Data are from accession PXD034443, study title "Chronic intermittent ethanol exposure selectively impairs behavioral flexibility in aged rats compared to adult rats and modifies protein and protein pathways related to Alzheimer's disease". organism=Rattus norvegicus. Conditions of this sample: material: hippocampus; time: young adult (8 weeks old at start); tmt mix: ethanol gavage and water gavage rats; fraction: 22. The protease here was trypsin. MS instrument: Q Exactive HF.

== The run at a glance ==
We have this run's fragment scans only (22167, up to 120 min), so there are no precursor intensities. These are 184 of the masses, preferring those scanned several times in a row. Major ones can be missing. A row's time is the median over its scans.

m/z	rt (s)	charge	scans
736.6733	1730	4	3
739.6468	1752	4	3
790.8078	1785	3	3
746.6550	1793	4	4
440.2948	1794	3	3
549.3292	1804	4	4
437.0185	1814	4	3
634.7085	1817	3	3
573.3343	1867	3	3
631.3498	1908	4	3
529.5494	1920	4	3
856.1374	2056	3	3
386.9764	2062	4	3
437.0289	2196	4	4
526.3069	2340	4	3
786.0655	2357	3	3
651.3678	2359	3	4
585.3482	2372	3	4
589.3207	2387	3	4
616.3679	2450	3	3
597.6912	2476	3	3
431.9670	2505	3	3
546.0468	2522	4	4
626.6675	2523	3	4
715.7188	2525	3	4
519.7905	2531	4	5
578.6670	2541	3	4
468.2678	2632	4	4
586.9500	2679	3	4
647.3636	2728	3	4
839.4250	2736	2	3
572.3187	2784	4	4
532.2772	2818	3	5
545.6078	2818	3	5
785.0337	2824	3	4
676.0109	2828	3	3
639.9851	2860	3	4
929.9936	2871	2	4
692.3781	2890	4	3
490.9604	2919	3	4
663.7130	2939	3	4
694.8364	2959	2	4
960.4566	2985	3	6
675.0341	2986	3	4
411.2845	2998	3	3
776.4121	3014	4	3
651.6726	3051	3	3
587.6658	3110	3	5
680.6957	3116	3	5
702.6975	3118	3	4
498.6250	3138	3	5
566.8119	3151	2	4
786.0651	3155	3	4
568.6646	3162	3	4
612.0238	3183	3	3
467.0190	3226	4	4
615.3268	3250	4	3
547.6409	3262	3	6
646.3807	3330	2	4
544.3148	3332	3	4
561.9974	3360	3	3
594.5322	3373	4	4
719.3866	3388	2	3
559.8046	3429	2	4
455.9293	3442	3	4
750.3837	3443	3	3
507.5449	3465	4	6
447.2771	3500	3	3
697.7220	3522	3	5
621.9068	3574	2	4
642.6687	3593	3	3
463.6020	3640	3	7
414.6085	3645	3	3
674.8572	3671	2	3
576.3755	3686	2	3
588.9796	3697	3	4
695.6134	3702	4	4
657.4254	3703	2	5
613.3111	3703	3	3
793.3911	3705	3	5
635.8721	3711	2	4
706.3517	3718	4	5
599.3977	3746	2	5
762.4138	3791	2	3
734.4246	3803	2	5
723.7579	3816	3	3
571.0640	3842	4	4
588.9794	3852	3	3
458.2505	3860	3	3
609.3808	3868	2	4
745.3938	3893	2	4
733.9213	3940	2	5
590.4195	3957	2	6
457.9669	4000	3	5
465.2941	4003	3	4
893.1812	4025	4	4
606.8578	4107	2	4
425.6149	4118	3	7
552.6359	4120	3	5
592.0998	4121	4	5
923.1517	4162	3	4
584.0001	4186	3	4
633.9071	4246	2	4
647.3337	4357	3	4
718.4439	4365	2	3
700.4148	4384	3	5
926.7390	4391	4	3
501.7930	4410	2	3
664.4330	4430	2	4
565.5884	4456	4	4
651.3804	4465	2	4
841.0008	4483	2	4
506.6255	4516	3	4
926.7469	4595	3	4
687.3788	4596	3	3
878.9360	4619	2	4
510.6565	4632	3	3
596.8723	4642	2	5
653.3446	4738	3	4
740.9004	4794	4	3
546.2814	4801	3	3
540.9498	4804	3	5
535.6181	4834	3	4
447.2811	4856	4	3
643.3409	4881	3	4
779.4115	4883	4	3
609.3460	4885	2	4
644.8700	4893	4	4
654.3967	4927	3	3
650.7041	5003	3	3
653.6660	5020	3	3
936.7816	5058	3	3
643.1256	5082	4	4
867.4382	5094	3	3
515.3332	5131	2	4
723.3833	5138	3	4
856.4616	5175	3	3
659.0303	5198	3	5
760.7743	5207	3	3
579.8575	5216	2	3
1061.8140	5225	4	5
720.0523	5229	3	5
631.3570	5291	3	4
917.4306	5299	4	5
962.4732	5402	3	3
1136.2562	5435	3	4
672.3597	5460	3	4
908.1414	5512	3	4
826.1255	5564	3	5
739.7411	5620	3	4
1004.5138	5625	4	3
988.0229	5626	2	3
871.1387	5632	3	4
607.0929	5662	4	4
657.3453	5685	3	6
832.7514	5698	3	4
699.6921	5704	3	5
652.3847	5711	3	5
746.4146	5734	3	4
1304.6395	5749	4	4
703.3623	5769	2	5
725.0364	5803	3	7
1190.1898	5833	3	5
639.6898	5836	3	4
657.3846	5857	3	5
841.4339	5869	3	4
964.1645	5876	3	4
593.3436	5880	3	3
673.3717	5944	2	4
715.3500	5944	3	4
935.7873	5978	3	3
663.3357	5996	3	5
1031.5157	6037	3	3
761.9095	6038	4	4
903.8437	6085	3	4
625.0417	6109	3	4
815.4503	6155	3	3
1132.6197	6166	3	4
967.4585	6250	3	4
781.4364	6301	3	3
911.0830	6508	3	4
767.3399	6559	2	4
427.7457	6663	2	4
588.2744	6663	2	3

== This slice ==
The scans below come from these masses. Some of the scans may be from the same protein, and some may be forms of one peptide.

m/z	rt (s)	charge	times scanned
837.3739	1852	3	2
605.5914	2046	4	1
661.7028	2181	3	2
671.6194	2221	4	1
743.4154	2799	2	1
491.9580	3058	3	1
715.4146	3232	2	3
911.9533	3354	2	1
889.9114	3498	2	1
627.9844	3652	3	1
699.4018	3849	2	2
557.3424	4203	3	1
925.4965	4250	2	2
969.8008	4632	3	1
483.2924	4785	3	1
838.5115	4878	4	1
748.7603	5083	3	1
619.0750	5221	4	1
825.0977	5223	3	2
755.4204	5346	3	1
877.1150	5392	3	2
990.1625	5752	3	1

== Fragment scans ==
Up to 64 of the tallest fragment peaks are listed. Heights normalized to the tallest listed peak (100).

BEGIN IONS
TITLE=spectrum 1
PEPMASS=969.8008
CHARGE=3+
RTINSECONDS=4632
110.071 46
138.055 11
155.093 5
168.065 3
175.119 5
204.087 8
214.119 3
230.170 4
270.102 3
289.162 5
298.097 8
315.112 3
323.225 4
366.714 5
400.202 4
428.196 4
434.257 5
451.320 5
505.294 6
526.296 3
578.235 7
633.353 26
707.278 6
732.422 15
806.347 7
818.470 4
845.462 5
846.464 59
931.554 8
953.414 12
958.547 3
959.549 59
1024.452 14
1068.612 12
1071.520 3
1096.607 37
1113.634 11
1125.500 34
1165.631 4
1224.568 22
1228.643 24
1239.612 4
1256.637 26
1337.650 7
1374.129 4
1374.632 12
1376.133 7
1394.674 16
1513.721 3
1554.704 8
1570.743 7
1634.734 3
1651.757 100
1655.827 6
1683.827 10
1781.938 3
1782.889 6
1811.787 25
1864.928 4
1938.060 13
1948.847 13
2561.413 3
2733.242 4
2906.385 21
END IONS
Top candidate: [+304.2071]-EAQVNIHC[+57.0215]PC[+57.0215]GLVTAFVEC[+57.0215]EGGR, secure
From: trans-L-3-hydroxyproline dehydratase (L3hypdh, A6HC29)
Fragment ions: y1 at 175.119; y3 at 289.162; y5 at 578.235; y6 at 707.278; y7 at 806.347; y8 at 953.414; y9 at 1024.452; y10 at 1125.500; y11 at 1224.568; y12 at 1337.650; y13 at 1394.674; y14 at 1554.704; y15 at 1651.757; y16 at 1811.787; y17 at 1948.847; b1 at 434.257; b2 at 505.294; b3 at 633.353; b4 at 732.422; b5 at 846.464; b6 at 959.549; b7 at 1096.607; b8 at 1256.637; b10 at 1513.721; b11 at 1570.743; b12 at 1683.827; b13 at 1782.889; y15-NH3 at 1634.734; b8-NH3 at 1239.612; a5 at 818.470; a6 at 931.554; a7 at 1068.612; a8 at 1228.643; a12 at 1655.827; int(VN) at 214.119; int(HC[+57.0215]-CO) at 270.102; int(HC[+57.0215]) at 298.097; int(PC[+57.0215]G) at 315.112; int(PC[+57.0215]GL) at 428.196; immonium H at 110.071

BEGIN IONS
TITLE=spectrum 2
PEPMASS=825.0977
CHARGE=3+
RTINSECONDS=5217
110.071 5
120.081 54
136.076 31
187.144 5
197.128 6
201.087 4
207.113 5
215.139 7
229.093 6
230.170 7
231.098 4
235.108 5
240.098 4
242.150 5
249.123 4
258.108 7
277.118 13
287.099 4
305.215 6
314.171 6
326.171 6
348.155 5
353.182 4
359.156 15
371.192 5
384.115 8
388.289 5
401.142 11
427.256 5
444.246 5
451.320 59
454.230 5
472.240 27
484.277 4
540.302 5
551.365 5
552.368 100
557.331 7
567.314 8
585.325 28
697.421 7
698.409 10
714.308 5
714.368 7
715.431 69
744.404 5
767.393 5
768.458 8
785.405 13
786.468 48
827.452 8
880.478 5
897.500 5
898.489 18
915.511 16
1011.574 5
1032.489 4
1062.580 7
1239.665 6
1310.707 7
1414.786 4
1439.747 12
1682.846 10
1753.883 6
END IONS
Top candidate: ITEQLIEAINNGDFEAYTK[+304.2071], secure
From: Calcium/calmodulin-dependent protein kinase type II subunit gamma (Camk2g, P11730)
Fragment ions: y1 at 451.320; y2 at 552.368; y3 at 715.431; y4 at 786.468; y5 at 915.511; y6 at 1062.580; b2 at 215.139; b4 at 472.240; b5 at 585.325; b6 at 698.409; b7 at 827.452; b8 at 898.489; b9 at 1011.574; b11 at 1239.665; y3-H2O at 697.421; y4-H2O at 768.458; y5-H2O at 897.500; b2-H2O at 197.128; b3-H2O at 326.171; b4-H2O at 454.230; b5-H2O at 567.314; b8-H2O at 880.478; a2 at 187.144; a4 at 444.246; a5 at 557.331; int(EA) at 201.087; int(AY-CO) at 207.113; int(NN) at 229.093; int(TE) at 231.098; int(AY) at 235.108; int(EQ-H2O) at 240.098; int(QL) at 242.150; int(FE-CO) at 249.123; int(EQ) at 258.108; int(FE) at 277.118; int(NGD) at 287.099; int(IEA) at 314.171; int(FEA) at 348.155; int(EQL-H2O) at 353.182; int(TEQ) at 359.156; int(EQL) at 371.192; int(NNGD) at 401.142; int(LIEA) at 427.256; int(EQLI) at 484.277; immonium F at 120.081; immonium Y at 136.076; intact tag at 305.215

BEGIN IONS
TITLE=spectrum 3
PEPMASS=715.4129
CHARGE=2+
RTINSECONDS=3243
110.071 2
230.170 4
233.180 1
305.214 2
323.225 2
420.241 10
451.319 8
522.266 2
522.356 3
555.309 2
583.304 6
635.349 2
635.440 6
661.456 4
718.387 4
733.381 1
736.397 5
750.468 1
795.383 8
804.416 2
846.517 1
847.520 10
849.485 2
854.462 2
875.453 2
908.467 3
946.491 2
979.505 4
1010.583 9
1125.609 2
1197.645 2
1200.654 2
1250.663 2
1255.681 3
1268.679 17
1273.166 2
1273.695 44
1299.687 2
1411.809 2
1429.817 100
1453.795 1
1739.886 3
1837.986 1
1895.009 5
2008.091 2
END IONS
Top candidate: [+304.2071]-DYPDLAK[+304.2071], secure
From: Sterol carrier protein 2 (Scp2, A6JYU0)
Fragment ions: y1 at 451.319; y2 at 522.356; y3 at 635.440; y4 at 750.468; y5 at 847.520; y6 at 1010.583; b1 at 420.241; b2 at 583.304; b4 at 795.383; b5 at 908.467; b6 at 979.505; a2 at 555.309; parent at 1429.817; intact tag at 305.214

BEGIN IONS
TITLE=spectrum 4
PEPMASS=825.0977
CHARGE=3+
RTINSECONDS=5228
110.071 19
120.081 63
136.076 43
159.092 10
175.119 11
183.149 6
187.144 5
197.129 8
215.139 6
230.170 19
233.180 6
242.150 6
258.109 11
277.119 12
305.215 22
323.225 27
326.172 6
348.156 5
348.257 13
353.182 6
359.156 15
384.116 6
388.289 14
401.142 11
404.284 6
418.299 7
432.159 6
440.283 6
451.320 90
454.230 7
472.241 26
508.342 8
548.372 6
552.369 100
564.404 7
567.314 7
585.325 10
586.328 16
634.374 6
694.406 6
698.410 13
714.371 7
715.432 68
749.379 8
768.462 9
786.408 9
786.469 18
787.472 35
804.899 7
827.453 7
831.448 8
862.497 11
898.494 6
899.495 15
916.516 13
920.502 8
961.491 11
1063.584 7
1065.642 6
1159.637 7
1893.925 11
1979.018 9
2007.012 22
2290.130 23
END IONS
Same precursor as scan 2 and at about the same time. Shared peaks include scan 2's b5, b6, b7, b8, y1, y2, y3 and y4.
Top candidate: ITEQLIEAINNGDFEAYTK[+304.2071], secure
From: Calcium/calmodulin-dependent protein kinase type II subunit gamma (Camk2g, P11730)
Fragment ions: y1 at 451.320; y2 at 552.369; y3 at 715.432; y4 at 786.469; b2 at 215.139; b4 at 472.241; b5 at 585.325; b6 at 698.410; b7 at 827.453; b8 at 898.494; y4-H2O at 768.462; b2-H2O at 197.129; b3-H2O at 326.172; b4-H2O at 454.230; b5-H2O at 567.314; a2 at 187.144; int(QL) at 242.150; int(EQ) at 258.109; int(FE) at 277.119; int(FEA) at 348.156; int(TEQ) at 359.156; int(NNGD) at 401.142; immonium F at 120.081; immonium Y at 136.076; intact tag at 305.215

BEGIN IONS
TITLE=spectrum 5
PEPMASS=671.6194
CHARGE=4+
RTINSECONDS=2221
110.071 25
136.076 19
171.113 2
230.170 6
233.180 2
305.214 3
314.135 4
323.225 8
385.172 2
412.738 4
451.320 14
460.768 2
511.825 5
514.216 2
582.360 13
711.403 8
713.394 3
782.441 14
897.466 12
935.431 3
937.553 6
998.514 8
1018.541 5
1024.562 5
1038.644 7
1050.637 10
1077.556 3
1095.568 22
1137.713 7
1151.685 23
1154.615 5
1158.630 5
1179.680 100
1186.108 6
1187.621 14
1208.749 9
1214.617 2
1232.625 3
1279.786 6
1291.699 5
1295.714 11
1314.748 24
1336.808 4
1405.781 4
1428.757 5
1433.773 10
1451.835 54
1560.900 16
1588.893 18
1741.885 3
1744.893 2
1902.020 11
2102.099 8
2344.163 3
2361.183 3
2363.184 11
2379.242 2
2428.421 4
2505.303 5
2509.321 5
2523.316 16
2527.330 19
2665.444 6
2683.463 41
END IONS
Top candidate: [+304.2071]-AK[+304.2071]TEVAAGDHPTDAEMK[+304.2071], secure
From: Peptidyl-prolyl cis-trans isomerase FKBP4 (Fkbp4, Q9QVC8)
Fragment ions: y1 at 451.320; y2 at 582.360; y3 at 711.403; y4 at 782.441; y5 at 897.466; y6 at 998.514; y7 at 1095.568; y8 at 1232.625; y16^2 at 1154.615; b4 at 1038.644; b5 at 1137.713; b6 at 1208.749; b7 at 1279.786; b8 at 1336.808; b9 at 1451.835; b10 at 1588.893; b13 at 1902.020; b15 at 2102.099; y7-H2O at 1077.556; y8-H2O at 1214.617; a10 at 1560.900; parent at 2683.463; int(PTD) at 314.135; int(PTDA) at 385.172; int(PTDAE) at 514.216; immonium H at 110.071; intact tag at 305.214

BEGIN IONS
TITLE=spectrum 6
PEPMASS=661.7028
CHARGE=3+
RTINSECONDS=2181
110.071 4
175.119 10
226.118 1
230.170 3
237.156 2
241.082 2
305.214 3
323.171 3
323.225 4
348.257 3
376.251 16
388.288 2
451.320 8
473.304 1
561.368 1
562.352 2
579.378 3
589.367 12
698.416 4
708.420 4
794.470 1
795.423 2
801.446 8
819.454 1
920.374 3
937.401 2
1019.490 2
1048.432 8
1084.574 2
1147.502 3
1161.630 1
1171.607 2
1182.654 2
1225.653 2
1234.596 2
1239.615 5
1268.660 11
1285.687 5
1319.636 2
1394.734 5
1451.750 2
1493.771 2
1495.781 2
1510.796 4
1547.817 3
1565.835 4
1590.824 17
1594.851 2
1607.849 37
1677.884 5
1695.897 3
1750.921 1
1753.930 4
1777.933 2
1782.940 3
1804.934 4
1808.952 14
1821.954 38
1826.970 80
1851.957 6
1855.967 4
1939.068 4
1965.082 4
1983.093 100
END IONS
Top candidate: [+304.2071]-APPQPSGSRPDTVTLR, secure
From: Rho GTPase-activating protein 33 (Arhgap33, D4A9G6)
Fragment ions: y1 at 175.119; y5 at 589.367; y7 at 801.446; y12 at 1285.687; y14 at 1510.796; y15 at 1607.849; b1 at 376.251; b2 at 473.304; b4 at 698.416; b9 at 1182.654; b11 at 1394.734; b12 at 1495.781; b13 at 1594.851; b14 at 1695.897; y10-NH3 at 1084.574; y11-NH3 at 1171.607; y12-NH3 at 1268.660; y14-NH3 at 1493.771; y15-NH3 at 1590.824; y15-H2O^2 at 795.423; b14-H2O at 1677.884; a1 at 348.257; parent at 1983.093; int(PPQ) at 323.171; intact tag at 305.214

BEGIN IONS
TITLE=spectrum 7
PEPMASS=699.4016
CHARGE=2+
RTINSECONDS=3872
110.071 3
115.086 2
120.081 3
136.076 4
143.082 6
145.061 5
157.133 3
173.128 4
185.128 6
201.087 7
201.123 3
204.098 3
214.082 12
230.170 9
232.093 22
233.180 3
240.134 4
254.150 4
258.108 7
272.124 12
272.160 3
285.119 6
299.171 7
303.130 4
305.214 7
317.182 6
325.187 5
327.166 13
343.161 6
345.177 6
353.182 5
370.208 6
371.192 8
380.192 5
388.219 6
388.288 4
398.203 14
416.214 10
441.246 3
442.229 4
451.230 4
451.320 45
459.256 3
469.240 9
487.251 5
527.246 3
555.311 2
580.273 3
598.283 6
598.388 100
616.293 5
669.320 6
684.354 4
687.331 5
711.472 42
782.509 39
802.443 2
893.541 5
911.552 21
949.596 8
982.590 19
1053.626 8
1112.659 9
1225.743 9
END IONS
Top candidate: SGSLAAEAIFK[+304.2071], secure
From: Electron transfer flavoprotein-ubiquinone oxidoreductase, mitochondrial (Etfdh, Q6UPE1)
Fragment ions: y1 at 451.320; y2 at 598.388; y3 at 711.472; y4 at 782.509; y5 at 911.552; y6 at 982.590; y7 at 1053.626; b2 at 145.061; b3 at 232.093; b4 at 345.177; b5 at 416.214; b6 at 487.251; b7 at 616.293; b8 at 687.331; y5-H2O at 893.541; b3-H2O at 214.082; b4-H2O at 327.166; b5-H2O at 398.203; b6-H2O at 469.240; b7-H2O at 598.283; b8-H2O at 669.320; a3 at 204.098; a4 at 317.182; a5 at 388.219; a6 at 459.256; int(AA-CO) at 115.086; int(AA) at 143.082; int(LA-CO) at 157.133; int(SL-CO) at 173.128; int(LA) at 185.128; int(AE) at 201.087; int(SL) at 201.123; int(SLA-H2O) at 254.150; int(AAE) at 272.124; int(SLA) at 272.160; int(AAEA) at 343.161; immonium F at 120.081; intact tag at 305.214

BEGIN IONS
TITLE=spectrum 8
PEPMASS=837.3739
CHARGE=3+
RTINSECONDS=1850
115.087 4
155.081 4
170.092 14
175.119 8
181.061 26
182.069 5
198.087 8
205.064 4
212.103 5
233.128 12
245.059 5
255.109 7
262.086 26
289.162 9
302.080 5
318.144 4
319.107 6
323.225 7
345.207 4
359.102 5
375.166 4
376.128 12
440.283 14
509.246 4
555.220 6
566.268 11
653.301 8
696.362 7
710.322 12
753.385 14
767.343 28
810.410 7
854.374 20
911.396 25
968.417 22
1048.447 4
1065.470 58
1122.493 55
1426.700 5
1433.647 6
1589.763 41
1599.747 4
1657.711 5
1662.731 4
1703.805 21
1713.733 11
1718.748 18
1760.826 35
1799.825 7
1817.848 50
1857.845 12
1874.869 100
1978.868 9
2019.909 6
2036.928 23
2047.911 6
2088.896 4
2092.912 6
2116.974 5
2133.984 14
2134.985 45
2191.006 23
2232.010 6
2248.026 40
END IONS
Top candidate: [+304.2071]-NM[+15.9949]GGPYGGGNYGPGGSGGSGGYGGR, secure
From: Heterogeneous nuclear ribonucleoproteins A2/B1 (Hnrnpa2b1, A7VJC2)
Fragment ions: y1 at 175.119; y3 at 289.162; y5 at 509.246; y6 at 566.268; y7 at 653.301; y8 at 710.322; y9 at 767.343; y10 at 854.374; y11 at 911.396; y12 at 968.417; y13 at 1065.470; y14 at 1122.493; y7-H2O^2 at 318.144; y9-H2O^2 at 375.166; y13-NH3 at 1048.447; int(GGP) at 212.103; int(M[+15.9949]GG) at 262.086

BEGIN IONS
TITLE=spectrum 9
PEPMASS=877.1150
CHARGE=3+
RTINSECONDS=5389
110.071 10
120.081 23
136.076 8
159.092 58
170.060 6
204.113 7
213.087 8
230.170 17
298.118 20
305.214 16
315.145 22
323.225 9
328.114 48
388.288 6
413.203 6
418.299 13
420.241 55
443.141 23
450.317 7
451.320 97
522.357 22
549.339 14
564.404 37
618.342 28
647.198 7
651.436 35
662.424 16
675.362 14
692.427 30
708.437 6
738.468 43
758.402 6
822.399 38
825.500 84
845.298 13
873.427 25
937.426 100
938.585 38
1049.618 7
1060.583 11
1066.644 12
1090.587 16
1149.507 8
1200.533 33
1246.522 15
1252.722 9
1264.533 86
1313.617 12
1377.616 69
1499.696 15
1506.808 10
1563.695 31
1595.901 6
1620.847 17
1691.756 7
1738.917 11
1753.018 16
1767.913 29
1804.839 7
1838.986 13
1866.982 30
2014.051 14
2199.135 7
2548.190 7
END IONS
Top candidate: [+304.2071]-DPTGM[+15.9949]DPDDIWQLSSSLK[+304.2071], secure
From: Signal peptidase complex subunit 2 (Spcs2, D3ZD11)
Fragment ions: y1 at 451.320; y2 at 564.404; y3 at 651.436; y4 at 738.468; y5 at 825.500; y6 at 938.585; y7 at 1066.644; y8 at 1252.722; b1 at 420.241; b3 at 618.342; b4 at 675.362; b5 at 822.399; b6 at 937.426; b8 at 1149.507; b9 at 1264.533; b10 at 1377.616; b11 at 1563.695; b12 at 1691.756; b13 at 1804.839; y7-NH3 at 1049.618; b5-CH4SO at 758.402; b6-CH4SO at 873.427; b9-CH4SO at 1200.533; b9-H2O at 1246.522; b10-CH4SO at 1313.617; b11-CH4SO at 1499.696; int(DP) at 213.087; int(WQ) at 315.145; int(DPD) at 328.114; int(DPDD) at 443.141; immonium W at 159.092; intact tag at 305.214

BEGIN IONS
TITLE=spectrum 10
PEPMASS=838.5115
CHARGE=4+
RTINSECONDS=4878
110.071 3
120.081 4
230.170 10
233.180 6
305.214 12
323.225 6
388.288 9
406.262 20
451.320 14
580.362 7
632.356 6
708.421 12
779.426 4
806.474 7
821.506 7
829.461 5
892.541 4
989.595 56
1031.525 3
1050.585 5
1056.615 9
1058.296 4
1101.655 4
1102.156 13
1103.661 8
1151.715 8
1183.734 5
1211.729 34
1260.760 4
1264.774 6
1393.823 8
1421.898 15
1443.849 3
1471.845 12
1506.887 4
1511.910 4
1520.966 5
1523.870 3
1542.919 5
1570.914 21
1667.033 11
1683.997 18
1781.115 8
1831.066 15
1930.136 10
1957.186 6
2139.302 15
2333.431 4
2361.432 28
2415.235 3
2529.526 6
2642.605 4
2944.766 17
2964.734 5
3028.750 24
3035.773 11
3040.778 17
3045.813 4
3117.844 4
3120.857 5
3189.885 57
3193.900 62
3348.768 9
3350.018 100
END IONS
Top candidate: [+304.2071]-TPEFK[+304.2071]PYVIFVK[+304.2071]PAIQEK[+304.2071], secure
From: MAGUK p55 subfamily member 3 (Mpp3, O88954)
Fragment ions: y1 at 451.320; y2 at 580.362; y3 at 708.421; y4 at 821.506; y5 at 892.541; y6 at 989.595; y7 at 1421.898; y8 at 1520.966; y10 at 1781.115; b1 at 406.262; b3 at 632.356; b4 at 779.426; b5 at 1211.729; b7 at 1471.845; b8 at 1570.914; b9 at 1683.997; b10 at 1831.066; b11 at 1930.136; a5 at 1183.734; a7 at 1443.849; a8 at 1542.919; int(PEFK[+304.2071]) at 806.474; immonium F at 120.081; intact tag at 305.214

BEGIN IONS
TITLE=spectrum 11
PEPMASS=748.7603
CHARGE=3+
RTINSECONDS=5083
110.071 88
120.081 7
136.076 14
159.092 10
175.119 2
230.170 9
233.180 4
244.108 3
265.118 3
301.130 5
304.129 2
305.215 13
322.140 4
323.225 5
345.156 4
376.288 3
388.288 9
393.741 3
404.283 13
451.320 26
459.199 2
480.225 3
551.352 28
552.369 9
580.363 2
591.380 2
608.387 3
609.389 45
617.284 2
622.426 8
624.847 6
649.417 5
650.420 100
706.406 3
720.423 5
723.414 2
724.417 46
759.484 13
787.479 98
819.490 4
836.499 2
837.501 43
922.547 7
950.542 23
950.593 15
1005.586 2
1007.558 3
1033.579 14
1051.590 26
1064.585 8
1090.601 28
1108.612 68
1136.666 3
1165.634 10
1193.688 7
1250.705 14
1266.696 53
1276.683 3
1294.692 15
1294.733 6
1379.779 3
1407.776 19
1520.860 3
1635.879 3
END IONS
Top candidate: [+304.2071]-VFVHYTGWLLDGTK[+304.2071], secure
From: Peptidyl-prolyl cis-trans isomerase FKBP4 (Fkbp4, Q9QVC8)
Fragment ions: y1 at 451.320; y2 at 552.369; y3 at 609.389; y4 at 724.417; y5 at 837.501; y6 at 950.593; y7 at 1136.666; y8 at 1193.688; y9 at 1294.733; b1 at 404.283; b2 at 551.352; b3 at 650.420; b4 at 787.479; b5 at 950.542; b6 at 1051.590; b7 at 1108.612; b8 at 1294.692; b9 at 1407.776; b10 at 1520.860; b11 at 1635.879; y3-H2O at 591.380; y4-H2O at 706.406; y5-H2O at 819.490; b6-H2O at 1033.579; b7-H2O at 1090.601; b8-H2O at 1276.683; a1 at 376.288; a3 at 622.426; a4 at 759.484; a5 at 922.547; a8 at 1266.696; a9 at 1379.779; int(GW) at 244.108; int(YT) at 265.118; int(HY) at 301.130; int(YTG-H2O) at 304.129; int(YTG) at 322.140; int(TGW) at 345.156; int(HYTG) at 459.199; immonium H at 110.071; immonium F at 120.081; immonium Y at 136.076; immonium W at 159.092; intact tag at 305.215

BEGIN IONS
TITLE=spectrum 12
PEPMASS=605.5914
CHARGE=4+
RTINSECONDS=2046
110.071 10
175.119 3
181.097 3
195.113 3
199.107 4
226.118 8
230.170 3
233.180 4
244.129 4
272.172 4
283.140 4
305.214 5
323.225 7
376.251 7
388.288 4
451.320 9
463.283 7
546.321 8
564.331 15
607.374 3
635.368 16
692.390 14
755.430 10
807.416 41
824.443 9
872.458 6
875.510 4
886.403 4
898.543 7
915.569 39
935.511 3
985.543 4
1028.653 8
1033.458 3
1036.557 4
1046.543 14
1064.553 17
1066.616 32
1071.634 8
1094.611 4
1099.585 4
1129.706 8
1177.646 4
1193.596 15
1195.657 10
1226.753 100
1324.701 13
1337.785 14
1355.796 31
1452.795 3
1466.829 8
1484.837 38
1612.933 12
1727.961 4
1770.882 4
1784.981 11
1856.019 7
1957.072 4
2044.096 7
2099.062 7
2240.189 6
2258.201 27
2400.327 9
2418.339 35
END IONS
Top candidate: ASTAGDK[+304.2071]EEPTLPNK[+304.2071]PR, secure
From: Sodium/potassium/calcium exchanger 2 (Slc24a2, O54701)
Fragment ions: y1 at 175.119; y2 at 272.172; y5 at 915.569; y6 at 1028.653; y7 at 1129.706; y8 at 1226.753; y9 at 1355.796; y10 at 1484.837; b7 at 935.511; b8 at 1064.553; b9 at 1193.596; y5-NH3 at 898.543; y9-H2O at 1337.785; y10-H2O at 1466.829; b8-H2O at 1046.543; a8 at 1036.557; int(PT-H2O) at 181.097; int(PT) at 199.107; intact tag at 305.214

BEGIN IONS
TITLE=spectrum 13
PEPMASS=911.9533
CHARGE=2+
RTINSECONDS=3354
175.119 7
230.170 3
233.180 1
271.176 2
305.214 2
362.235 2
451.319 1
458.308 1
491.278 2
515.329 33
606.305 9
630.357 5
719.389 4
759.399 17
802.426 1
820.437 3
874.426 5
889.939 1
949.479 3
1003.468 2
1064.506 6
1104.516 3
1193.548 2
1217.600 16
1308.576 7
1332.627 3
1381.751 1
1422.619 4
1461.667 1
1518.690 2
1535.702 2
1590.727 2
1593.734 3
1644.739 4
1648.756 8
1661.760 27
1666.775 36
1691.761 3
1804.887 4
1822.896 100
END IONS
Top candidate: [+304.2071]-GEDLTEDEDGGIIR, secure
From: Peptidyl-prolyl cis-trans isomerase FKBP4 (Fkbp4, Q9QVC8)
Fragment ions: y1 at 175.119; y4 at 458.308; y5 at 515.329; y6 at 630.357; y7 at 759.399; y8 at 874.426; y9 at 1003.468; y10 at 1104.516; y11 at 1217.600; y12 at 1332.627; y13 at 1461.667; b1 at 362.235; b2 at 491.278; b3 at 606.305; b4 at 719.389; b5 at 820.437; b6 at 949.479; b7 at 1064.506; b8 at 1193.548; b9 at 1308.576; b11 at 1422.619; b12 at 1535.702; y2-NH3 at 271.176; b5-H2O at 802.426; parent at 1822.896; intact tag at 305.214

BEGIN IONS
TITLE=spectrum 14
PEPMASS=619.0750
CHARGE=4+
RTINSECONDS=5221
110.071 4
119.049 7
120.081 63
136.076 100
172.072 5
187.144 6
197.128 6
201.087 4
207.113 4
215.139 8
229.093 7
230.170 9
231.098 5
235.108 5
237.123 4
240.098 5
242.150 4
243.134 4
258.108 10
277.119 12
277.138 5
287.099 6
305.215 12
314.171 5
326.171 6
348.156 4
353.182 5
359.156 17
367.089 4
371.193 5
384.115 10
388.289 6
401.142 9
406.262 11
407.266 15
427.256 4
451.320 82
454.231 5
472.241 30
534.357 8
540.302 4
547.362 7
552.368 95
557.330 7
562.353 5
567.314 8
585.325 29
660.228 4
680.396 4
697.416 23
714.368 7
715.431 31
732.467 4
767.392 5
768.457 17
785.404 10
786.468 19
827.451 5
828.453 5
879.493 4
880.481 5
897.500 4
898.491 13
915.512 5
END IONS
Same neutral mass as scan 2, at another charge and at about the same time. Shared peaks include scan 2's b5, b7, b8, y1, y2, y3, y4 and y5.
Top candidate: ITEQLIEAINNGDFEAYTK[+304.2071], secure
From: Calcium/calmodulin-dependent protein kinase type II subunit gamma (Camk2g, P11730)
Fragment ions: y1 at 451.320; y2 at 552.368; y3 at 715.431; y4 at 786.468; y5 at 915.512; b2 at 215.139; b4 at 472.241; b5 at 585.325; b7 at 827.451; b8 at 898.491; y2-H2O at 534.357; y3-H2O at 697.416; y4-H2O at 768.457; y5-H2O at 897.500; b2-H2O at 197.128; b3-H2O at 326.171; b4-H2O at 454.231; b5-H2O at 567.314; b6-H2O at 680.396; b8-H2O at 880.481; a2 at 187.144; a5 at 557.330; int(NG) at 172.072; int(EA) at 201.087; int(AY-CO) at 207.113; int(NN) at 229.093; int(TE) at 231.098; int(AY) at 235.108; int(EQ-H2O) at 240.098; int(QL) at 242.150; int(IE) at 243.134; int(EQ) at 258.108; int(FE) at 277.119; int(NGD) at 287.099; int(IEA) at 314.171; int(FEA) at 348.156; int(EQL-H2O) at 353.182; int(TEQ) at 359.156; int(EQL) at 371.193; int(NNGD) at 401.142; int(LIEA) at 427.256; immonium F at 120.081; immonium Y at 136.076; intact tag at 305.215

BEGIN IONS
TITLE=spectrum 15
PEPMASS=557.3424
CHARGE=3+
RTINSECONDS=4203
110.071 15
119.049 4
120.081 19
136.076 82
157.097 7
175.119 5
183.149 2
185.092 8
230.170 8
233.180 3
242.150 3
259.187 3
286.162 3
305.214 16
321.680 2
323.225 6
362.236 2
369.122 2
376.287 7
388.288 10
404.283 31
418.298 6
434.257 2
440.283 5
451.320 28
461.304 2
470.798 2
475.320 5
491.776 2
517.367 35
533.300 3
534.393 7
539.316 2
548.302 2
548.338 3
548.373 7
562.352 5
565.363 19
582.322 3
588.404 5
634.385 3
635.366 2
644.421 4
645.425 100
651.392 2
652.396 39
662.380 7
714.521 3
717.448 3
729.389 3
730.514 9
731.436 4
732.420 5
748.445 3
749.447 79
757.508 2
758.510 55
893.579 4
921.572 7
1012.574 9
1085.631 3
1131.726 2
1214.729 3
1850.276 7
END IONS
Top candidate: [+304.2071]-VLQLYPSNK[+304.2071], secure
From: Peptidyl-prolyl cis-trans isomerase FKBP4 (Fkbp4, Q9QVC8)
Fragment ions: y1 at 451.320; y2 at 565.363; y3 at 652.396; y4 at 749.447; b1 at 404.283; b2 at 517.367; b3 at 645.425; b4 at 758.510; b5 at 921.572; y2-NH3 at 548.338; y3-H2O at 634.385; y3-NH3 at 635.366; y4-H2O at 731.436; y4-NH3 at 732.420; a1 at 376.287; a4 at 730.514; a5 at 893.579; int(PS-CO) at 157.097; int(PS) at 185.092; int(LQ) at 242.150; immonium Y at 136.076; intact tag at 305.214

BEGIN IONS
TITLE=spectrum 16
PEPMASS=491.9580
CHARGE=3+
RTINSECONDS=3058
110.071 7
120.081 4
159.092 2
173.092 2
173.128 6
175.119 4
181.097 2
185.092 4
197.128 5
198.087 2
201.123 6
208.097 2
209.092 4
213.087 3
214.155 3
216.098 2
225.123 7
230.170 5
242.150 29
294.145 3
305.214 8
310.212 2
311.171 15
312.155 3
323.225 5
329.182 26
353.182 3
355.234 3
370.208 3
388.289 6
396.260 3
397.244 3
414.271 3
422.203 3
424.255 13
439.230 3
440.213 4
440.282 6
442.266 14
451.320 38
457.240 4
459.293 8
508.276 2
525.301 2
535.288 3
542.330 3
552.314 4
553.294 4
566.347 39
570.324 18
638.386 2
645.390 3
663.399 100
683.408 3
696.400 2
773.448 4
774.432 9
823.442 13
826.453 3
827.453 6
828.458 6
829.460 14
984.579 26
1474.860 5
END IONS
Top candidate: LQSLQLQPDK[+304.2071], secure
From: Sterol carrier protein 2 (Scp2, A6JYU0)
Fragment ions: y1 at 451.320; y2 at 566.347; y3 at 663.399; b2 at 242.150; b3 at 329.182; b4 at 442.266; b5 at 570.324; b6 at 683.408; y3-H2O at 645.390; y4-H2O at 773.448; y4-NH3 at 774.432; b2-NH3 at 225.123; b3-H2O at 311.171; b3-NH3 at 312.155; b4-H2O at 424.255; b5-H2O at 552.314; b5-NH3 at 553.294; a2 at 214.155; a4 at 414.271; a5 at 542.330; int(SL-CO) at 173.128; int(PD-CO) at 185.092; int(QS-H2O) at 198.087; int(SL) at 201.123; int(PD) at 213.087; int(QS) at 216.098; int(LQL) at 355.234; int(QLQ) at 370.208; int(QSLQ) at 457.240; intact tag at 305.214

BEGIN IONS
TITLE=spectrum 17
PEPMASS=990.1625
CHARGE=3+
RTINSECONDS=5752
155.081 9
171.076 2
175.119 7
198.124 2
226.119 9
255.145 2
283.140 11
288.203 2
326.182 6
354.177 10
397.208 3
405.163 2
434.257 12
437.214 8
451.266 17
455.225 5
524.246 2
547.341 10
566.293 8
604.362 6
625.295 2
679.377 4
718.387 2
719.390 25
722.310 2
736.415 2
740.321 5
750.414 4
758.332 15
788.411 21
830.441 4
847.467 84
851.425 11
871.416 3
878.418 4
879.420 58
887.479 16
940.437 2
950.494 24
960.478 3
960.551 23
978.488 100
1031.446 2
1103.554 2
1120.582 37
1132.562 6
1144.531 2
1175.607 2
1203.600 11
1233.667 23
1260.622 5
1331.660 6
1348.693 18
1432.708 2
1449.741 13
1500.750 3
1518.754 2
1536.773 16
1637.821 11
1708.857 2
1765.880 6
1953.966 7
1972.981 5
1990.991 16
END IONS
Top candidate: [+304.2071]-EIGDC[+57.0215]VPGAGATSTDLC[+57.0215]LPALDYLR, secure
From: ARFGEF family member 3 (Arfgef3, A0A8I5ZMK5)
Fragment ions: y1 at 175.119; y2 at 288.203; y3 at 451.266; y4 at 566.293; y5 at 679.377; y6 at 750.414; y7 at 847.467; y8 at 960.551; y9 at 1120.582; y10 at 1233.667; y11 at 1348.693; y12 at 1449.741; y13 at 1536.773; y14 at 1637.821; y15 at 1708.857; y16 at 1765.880; y19 at 1990.991; b1 at 434.257; b2 at 547.341; b3 at 604.362; b4 at 719.390; b5 at 879.420; b6 at 978.488; b8 at 1132.562; b9 at 1203.600; b10 at 1260.622; b11 at 1331.660; b12 at 1432.708; y7-NH3 at 830.441; y9-NH3 at 1103.554; y13-H2O at 1518.754; y19-H2O at 1972.981; b6-H2O at 960.478; a5 at 851.425; a6 at 950.494; a9 at 1175.607; int(PG) at 155.081; int(PGA) at 226.119; int(PGAG) at 283.140; int(PGAGA) at 354.177; int(PALD) at 397.208; int(TSTD) at 405.163; int(PGAGAT) at 455.225

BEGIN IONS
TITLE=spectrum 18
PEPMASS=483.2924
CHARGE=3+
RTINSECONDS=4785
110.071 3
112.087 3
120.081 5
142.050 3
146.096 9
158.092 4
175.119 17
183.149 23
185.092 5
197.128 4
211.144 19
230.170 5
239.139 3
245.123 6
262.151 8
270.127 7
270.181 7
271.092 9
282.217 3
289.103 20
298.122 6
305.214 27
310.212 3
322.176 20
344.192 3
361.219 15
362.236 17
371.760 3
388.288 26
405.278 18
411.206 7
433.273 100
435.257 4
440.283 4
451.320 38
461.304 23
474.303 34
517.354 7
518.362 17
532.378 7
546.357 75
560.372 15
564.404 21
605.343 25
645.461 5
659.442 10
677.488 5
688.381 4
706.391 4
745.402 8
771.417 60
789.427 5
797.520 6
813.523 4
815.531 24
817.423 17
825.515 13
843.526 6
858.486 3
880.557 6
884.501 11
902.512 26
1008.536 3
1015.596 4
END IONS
Top candidate: [+304.2071]-GAILT[-18.0106]TMLVSR, favoured / [+304.2071]-GAILTT[-18.0106]MLVSR, outside chance
From: Calcium/calmodulin-dependent protein kinase type II subunit gamma (Camk2g, P11730)
Fragment ions, assuming the first: y1 at 175.119; y2 at 262.151; y3 at 361.219; y4 at 474.303; y5 at 605.343; y6 at 706.391; y7 at 789.427; y8 at 902.512; y9 at 1015.596; b1 at 362.236; b2 at 433.273; b3 at 546.357; b4 at 659.442; b6 at 843.526; y1-NH3 at 158.092; y2-NH3 at 245.123; y3-NH3 at 344.192; y6-H2O at 688.381; y7-H2O at 771.417; y8-H2O at 884.501; b6-H2O at 825.515; a2 at 405.278; a3 at 518.362; a6 at 815.531; int(T[-18.0106]T) at 185.092; int(LT[-18.0106]) at 197.128; int(ILT[-18.0106]) at 310.212; immonium R-NH3 at 112.087; intact tag at 305.214

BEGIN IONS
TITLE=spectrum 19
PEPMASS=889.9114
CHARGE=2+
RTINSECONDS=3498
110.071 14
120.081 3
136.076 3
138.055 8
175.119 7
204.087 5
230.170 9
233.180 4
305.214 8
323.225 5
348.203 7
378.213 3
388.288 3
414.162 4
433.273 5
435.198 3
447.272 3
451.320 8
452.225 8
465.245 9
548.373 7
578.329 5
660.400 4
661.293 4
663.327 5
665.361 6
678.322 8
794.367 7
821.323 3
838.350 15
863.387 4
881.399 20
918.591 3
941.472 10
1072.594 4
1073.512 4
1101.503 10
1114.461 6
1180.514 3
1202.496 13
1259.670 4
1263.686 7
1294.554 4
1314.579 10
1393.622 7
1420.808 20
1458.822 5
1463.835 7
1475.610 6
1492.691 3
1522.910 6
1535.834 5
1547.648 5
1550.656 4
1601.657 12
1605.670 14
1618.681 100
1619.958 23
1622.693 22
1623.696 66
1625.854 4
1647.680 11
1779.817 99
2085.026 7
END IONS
Top candidate: [+304.2071]-C[+57.0215]LSFEC[+57.0215]PENYR, secure
From: Fibulin-1 (Fbln1, D3ZQ25)
Fragment ions: y1 at 175.119; y3 at 452.225; y5 at 678.322; y6 at 838.350; y8 at 1114.461; y10 at 1314.579; b1 at 465.245; b2 at 578.329; b3 at 665.361; b5 at 941.472; b6 at 1101.503; y3-NH3 at 435.198; y5-NH3 at 661.293; y6-NH3 at 821.323; a6 at 1073.512; parent-NH3^2 at 881.399; immonium F at 120.081; immonium Y at 136.076; intact tag at 305.214

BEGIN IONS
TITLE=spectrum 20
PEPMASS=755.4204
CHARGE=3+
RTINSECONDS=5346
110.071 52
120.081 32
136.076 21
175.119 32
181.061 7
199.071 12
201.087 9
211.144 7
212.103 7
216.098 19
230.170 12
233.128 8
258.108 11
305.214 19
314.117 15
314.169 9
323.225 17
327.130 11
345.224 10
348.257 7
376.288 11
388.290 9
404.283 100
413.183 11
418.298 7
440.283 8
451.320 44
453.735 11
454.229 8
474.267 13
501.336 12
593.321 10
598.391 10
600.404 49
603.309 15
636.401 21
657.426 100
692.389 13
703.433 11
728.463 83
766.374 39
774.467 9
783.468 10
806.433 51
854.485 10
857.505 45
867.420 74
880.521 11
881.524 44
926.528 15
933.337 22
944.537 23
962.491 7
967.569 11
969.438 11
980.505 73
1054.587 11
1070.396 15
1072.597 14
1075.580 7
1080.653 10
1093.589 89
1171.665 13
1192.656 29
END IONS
Top candidate: [+304.2071]-VPVGAESQVLLTYEEVAR, secure
From: MAGUK p55 subfamily member 3 (Mpp3, O88954)
Fragment ions: y1 at 175.119; y3 at 345.224; y4 at 474.267; y5 at 603.309; y6 at 766.374; y7 at 867.420; y8 at 980.505; y9 at 1093.589; y10 at 1192.656; b1 at 404.283; b2 at 501.336; b3 at 600.404; b4 at 657.426; b5 at 728.463; b6 at 857.505; b7 at 944.537; b8 at 1072.597; b9 at 1171.665; y8-H2O at 962.491; y9-H2O at 1075.580; b7-H2O at 926.528; b8-H2O at 1054.587; a1 at 376.288; int(AE) at 201.087; int(SQ) at 216.098; int(GAE) at 258.108; int(PVGAE) at 454.229; immonium Y at 136.076; intact tag at 305.214

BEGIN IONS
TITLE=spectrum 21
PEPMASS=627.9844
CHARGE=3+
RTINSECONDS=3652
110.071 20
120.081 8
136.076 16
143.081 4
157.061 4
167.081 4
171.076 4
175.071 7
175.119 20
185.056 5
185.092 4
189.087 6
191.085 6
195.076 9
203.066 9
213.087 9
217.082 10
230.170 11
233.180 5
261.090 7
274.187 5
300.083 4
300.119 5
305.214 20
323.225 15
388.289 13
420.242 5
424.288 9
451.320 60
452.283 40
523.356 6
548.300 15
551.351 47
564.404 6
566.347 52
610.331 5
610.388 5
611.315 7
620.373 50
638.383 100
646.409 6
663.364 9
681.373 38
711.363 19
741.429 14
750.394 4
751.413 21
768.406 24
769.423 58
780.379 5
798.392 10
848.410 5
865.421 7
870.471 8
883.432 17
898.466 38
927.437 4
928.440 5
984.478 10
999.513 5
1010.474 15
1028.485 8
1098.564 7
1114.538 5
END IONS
Top candidate: [+304.2071]-FVSMETDSDDK[+304.2071], secure
From: ARFGEF family member 3 (Arfgef3, A0A8I5ZMK5)
Fragment ions: y1 at 451.320; y2 at 566.347; y3 at 681.373; y4 at 768.406; y5 at 883.432; y6 at 984.478; b1 at 452.283; b2 at 551.351; b3 at 638.383; b4 at 769.423; b5 at 898.466; b6 at 999.513; b7 at 1114.538; y3-H2O at 663.364; y4-H2O at 750.394; y5-H2O at 865.421; b3-H2O at 620.373; b4-H2O at 751.413; a1 at 424.288; a2 at 523.356; a3 at 610.388; a4 at 741.429; a5 at 870.471; int(DS-CO) at 175.071; int(DS-H2O) at 185.056; int(TD-CO) at 189.087; int(DS) at 203.066; int(TD) at 217.082; int(ME) at 261.090; immonium F at 120.081; intact tag at 305.214

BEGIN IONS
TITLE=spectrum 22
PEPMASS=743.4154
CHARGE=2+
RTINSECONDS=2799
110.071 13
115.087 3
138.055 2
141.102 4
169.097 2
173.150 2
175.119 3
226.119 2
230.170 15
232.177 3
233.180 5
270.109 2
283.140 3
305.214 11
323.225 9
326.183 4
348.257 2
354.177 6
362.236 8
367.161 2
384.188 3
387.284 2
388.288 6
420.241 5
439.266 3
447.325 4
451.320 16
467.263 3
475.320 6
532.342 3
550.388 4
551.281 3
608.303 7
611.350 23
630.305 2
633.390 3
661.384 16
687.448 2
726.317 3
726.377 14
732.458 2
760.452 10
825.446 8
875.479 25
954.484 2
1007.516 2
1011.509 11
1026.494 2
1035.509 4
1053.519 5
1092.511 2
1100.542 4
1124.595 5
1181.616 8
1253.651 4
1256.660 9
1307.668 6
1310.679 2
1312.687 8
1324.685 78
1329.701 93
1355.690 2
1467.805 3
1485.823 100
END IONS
Top candidate: [+304.2071]-GLGEVDC[+57.0215]K[+304.2071], secure
From: ARFGEF family member 3 (Arfgef3, A0A8I5ZMK5)
Fragment ions: y1 at 451.320; y2 at 611.350; y3 at 726.377; y4 at 825.446; y5 at 954.484; y6 at 1011.509; y7 at 1124.595; b1 at 362.236; b2 at 475.320; b3 at 532.342; b4 at 661.384; b5 at 760.452; b6 at 875.479; b7 at 1035.509; a2 at 447.325; a4 at 633.390; a5 at 732.458; a7 at 1007.516; parent at 1485.823; intact tag at 305.214

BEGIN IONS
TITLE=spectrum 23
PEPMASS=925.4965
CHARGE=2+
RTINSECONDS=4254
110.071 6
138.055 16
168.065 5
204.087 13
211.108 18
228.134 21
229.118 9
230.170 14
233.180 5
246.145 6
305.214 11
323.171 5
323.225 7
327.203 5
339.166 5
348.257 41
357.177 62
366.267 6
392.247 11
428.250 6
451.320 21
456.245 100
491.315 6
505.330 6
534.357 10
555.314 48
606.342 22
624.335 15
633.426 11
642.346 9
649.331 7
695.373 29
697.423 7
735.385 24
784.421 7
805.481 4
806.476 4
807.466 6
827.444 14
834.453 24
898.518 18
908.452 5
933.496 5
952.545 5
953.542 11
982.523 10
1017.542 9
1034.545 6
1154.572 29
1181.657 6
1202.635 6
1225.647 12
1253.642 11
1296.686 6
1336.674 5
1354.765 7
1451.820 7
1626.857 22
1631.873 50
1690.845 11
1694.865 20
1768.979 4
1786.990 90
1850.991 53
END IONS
Top candidate: [+304.2071]-SVDEVFGDVM[+15.9949]K[+304.2071], probable
From: UMP-CMP kinase (Cmpk1, Q4KM73)
Fragment ions: y1 at 451.320; y3 at 697.423; b1 at 392.247; b2 at 491.315; b3 at 606.342; b4 at 735.385; b5 at 834.453; y2-CH4SO at 534.357; y3-CH4SO at 633.426; y6-CH4SO at 952.545; intact tag at 305.214

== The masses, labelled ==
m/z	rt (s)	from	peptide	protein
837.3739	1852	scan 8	[+304.2071]-NM[+15.9949]GGPYGGGNYGPGGSGGSGGYGGR	Hnrnpa2b1
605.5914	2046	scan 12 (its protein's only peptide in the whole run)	ASTAGDK[+304.2071]EEPTLPNK[+304.2071]PR	Slc24a2 (rests on one peptide)
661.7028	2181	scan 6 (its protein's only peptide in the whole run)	[+304.2071]-APPQPSGSRPDTVTLR	Arhgap33 (rests on one peptide)
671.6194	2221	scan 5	[+304.2071]-AK[+304.2071]TEVAAGDHPTDAEMK[+304.2071]	Fkbp4
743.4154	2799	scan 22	[+304.2071]-GLGEVDC[+57.0215]K[+304.2071]	Arfgef3
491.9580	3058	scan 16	LQSLQLQPDK[+304.2071]	Scp2
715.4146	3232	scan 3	[+304.2071]-DYPDLAK[+304.2071]	Scp2
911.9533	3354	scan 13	[+304.2071]-GEDLTEDEDGGIIR	Fkbp4
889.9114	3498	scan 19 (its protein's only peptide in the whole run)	[+304.2071]-C[+57.0215]LSFEC[+57.0215]PENYR	Fbln1 (rests on one peptide)
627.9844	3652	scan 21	[+304.2071]-FVSMETDSDDK[+304.2071]	Arfgef3
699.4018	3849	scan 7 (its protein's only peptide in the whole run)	SGSLAAEAIFK[+304.2071]	Etfdh (rests on one peptide)
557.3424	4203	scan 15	[+304.2071]-VLQLYPSNK[+304.2071]	Fkbp4
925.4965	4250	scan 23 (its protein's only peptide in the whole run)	[+304.2071]-SVDEVFGDVM[+15.9949]K[+304.2071]	Cmpk1 (rests on one peptide)
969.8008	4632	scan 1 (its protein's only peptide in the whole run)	[+304.2071]-EAQVNIHC[+57.0215]PC[+57.0215]GLVTAFVEC[+57.0215]EGGR	L3hypdh (rests on one peptide)
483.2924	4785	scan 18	[+304.2071]-GAILT[-18.0106]TMLVSR (site uncertain)	Camk2g
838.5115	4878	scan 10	[+304.2071]-TPEFK[+304.2071]PYVIFVK[+304.2071]PAIQEK[+304.2071]	Mpp3
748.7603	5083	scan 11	[+304.2071]-VFVHYTGWLLDGTK[+304.2071]	Fkbp4
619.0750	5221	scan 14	ITEQLIEAINNGDFEAYTK[+304.2071]	Camk2g
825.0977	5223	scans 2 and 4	ITEQLIEAINNGDFEAYTK[+304.2071]	Camk2g
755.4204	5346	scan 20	[+304.2071]-VPVGAESQVLLTYEEVAR	Mpp3
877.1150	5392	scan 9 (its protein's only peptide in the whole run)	[+304.2071]-DPTGM[+15.9949]DPDDIWQLSSSLK[+304.2071]	Spcs2 (rests on one peptide)
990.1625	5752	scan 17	[+304.2071]-EIGDC[+57.0215]VPGAGATSTDLC[+57.0215]LPALDYLR	Arfgef3

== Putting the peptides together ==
- Scans 2, 4, 14 and 18: 2 peptides of Calcium/calmodulin-dependent protein kinase type II subunit gamma (Camk2g, P11730). These scans cover residues 302-312 and 402-420 of its 527 residues.
- Scans 3 and 16: 2 peptides of Sterol carrier protein 2 (Scp2, A6JYU0). These scans cover residues 34-40 and 535-544 of its 547 residues.
- Scans 5, 11, 13 and 15: 4 peptides of Peptidyl-prolyl cis-trans isomerase FKBP4 (Fkbp4, Q9QVC8). These scans cover residues 53-66, 139-152, 379-387 and 425-441 of its 458 residues.
- Scans 10 and 20: 2 peptides of MAGUK p55 subfamily member 3 (Mpp3, O88954). These scans cover residues 359-376 and 493-510 of its 585 residues.
- Scans 17, 21 and 22: 3 peptides of ARFGEF family member 3 (Arfgef3, A0A8I5ZMK5). These scans cover residues 81-91 and 1360-1392 of its 2171 residues.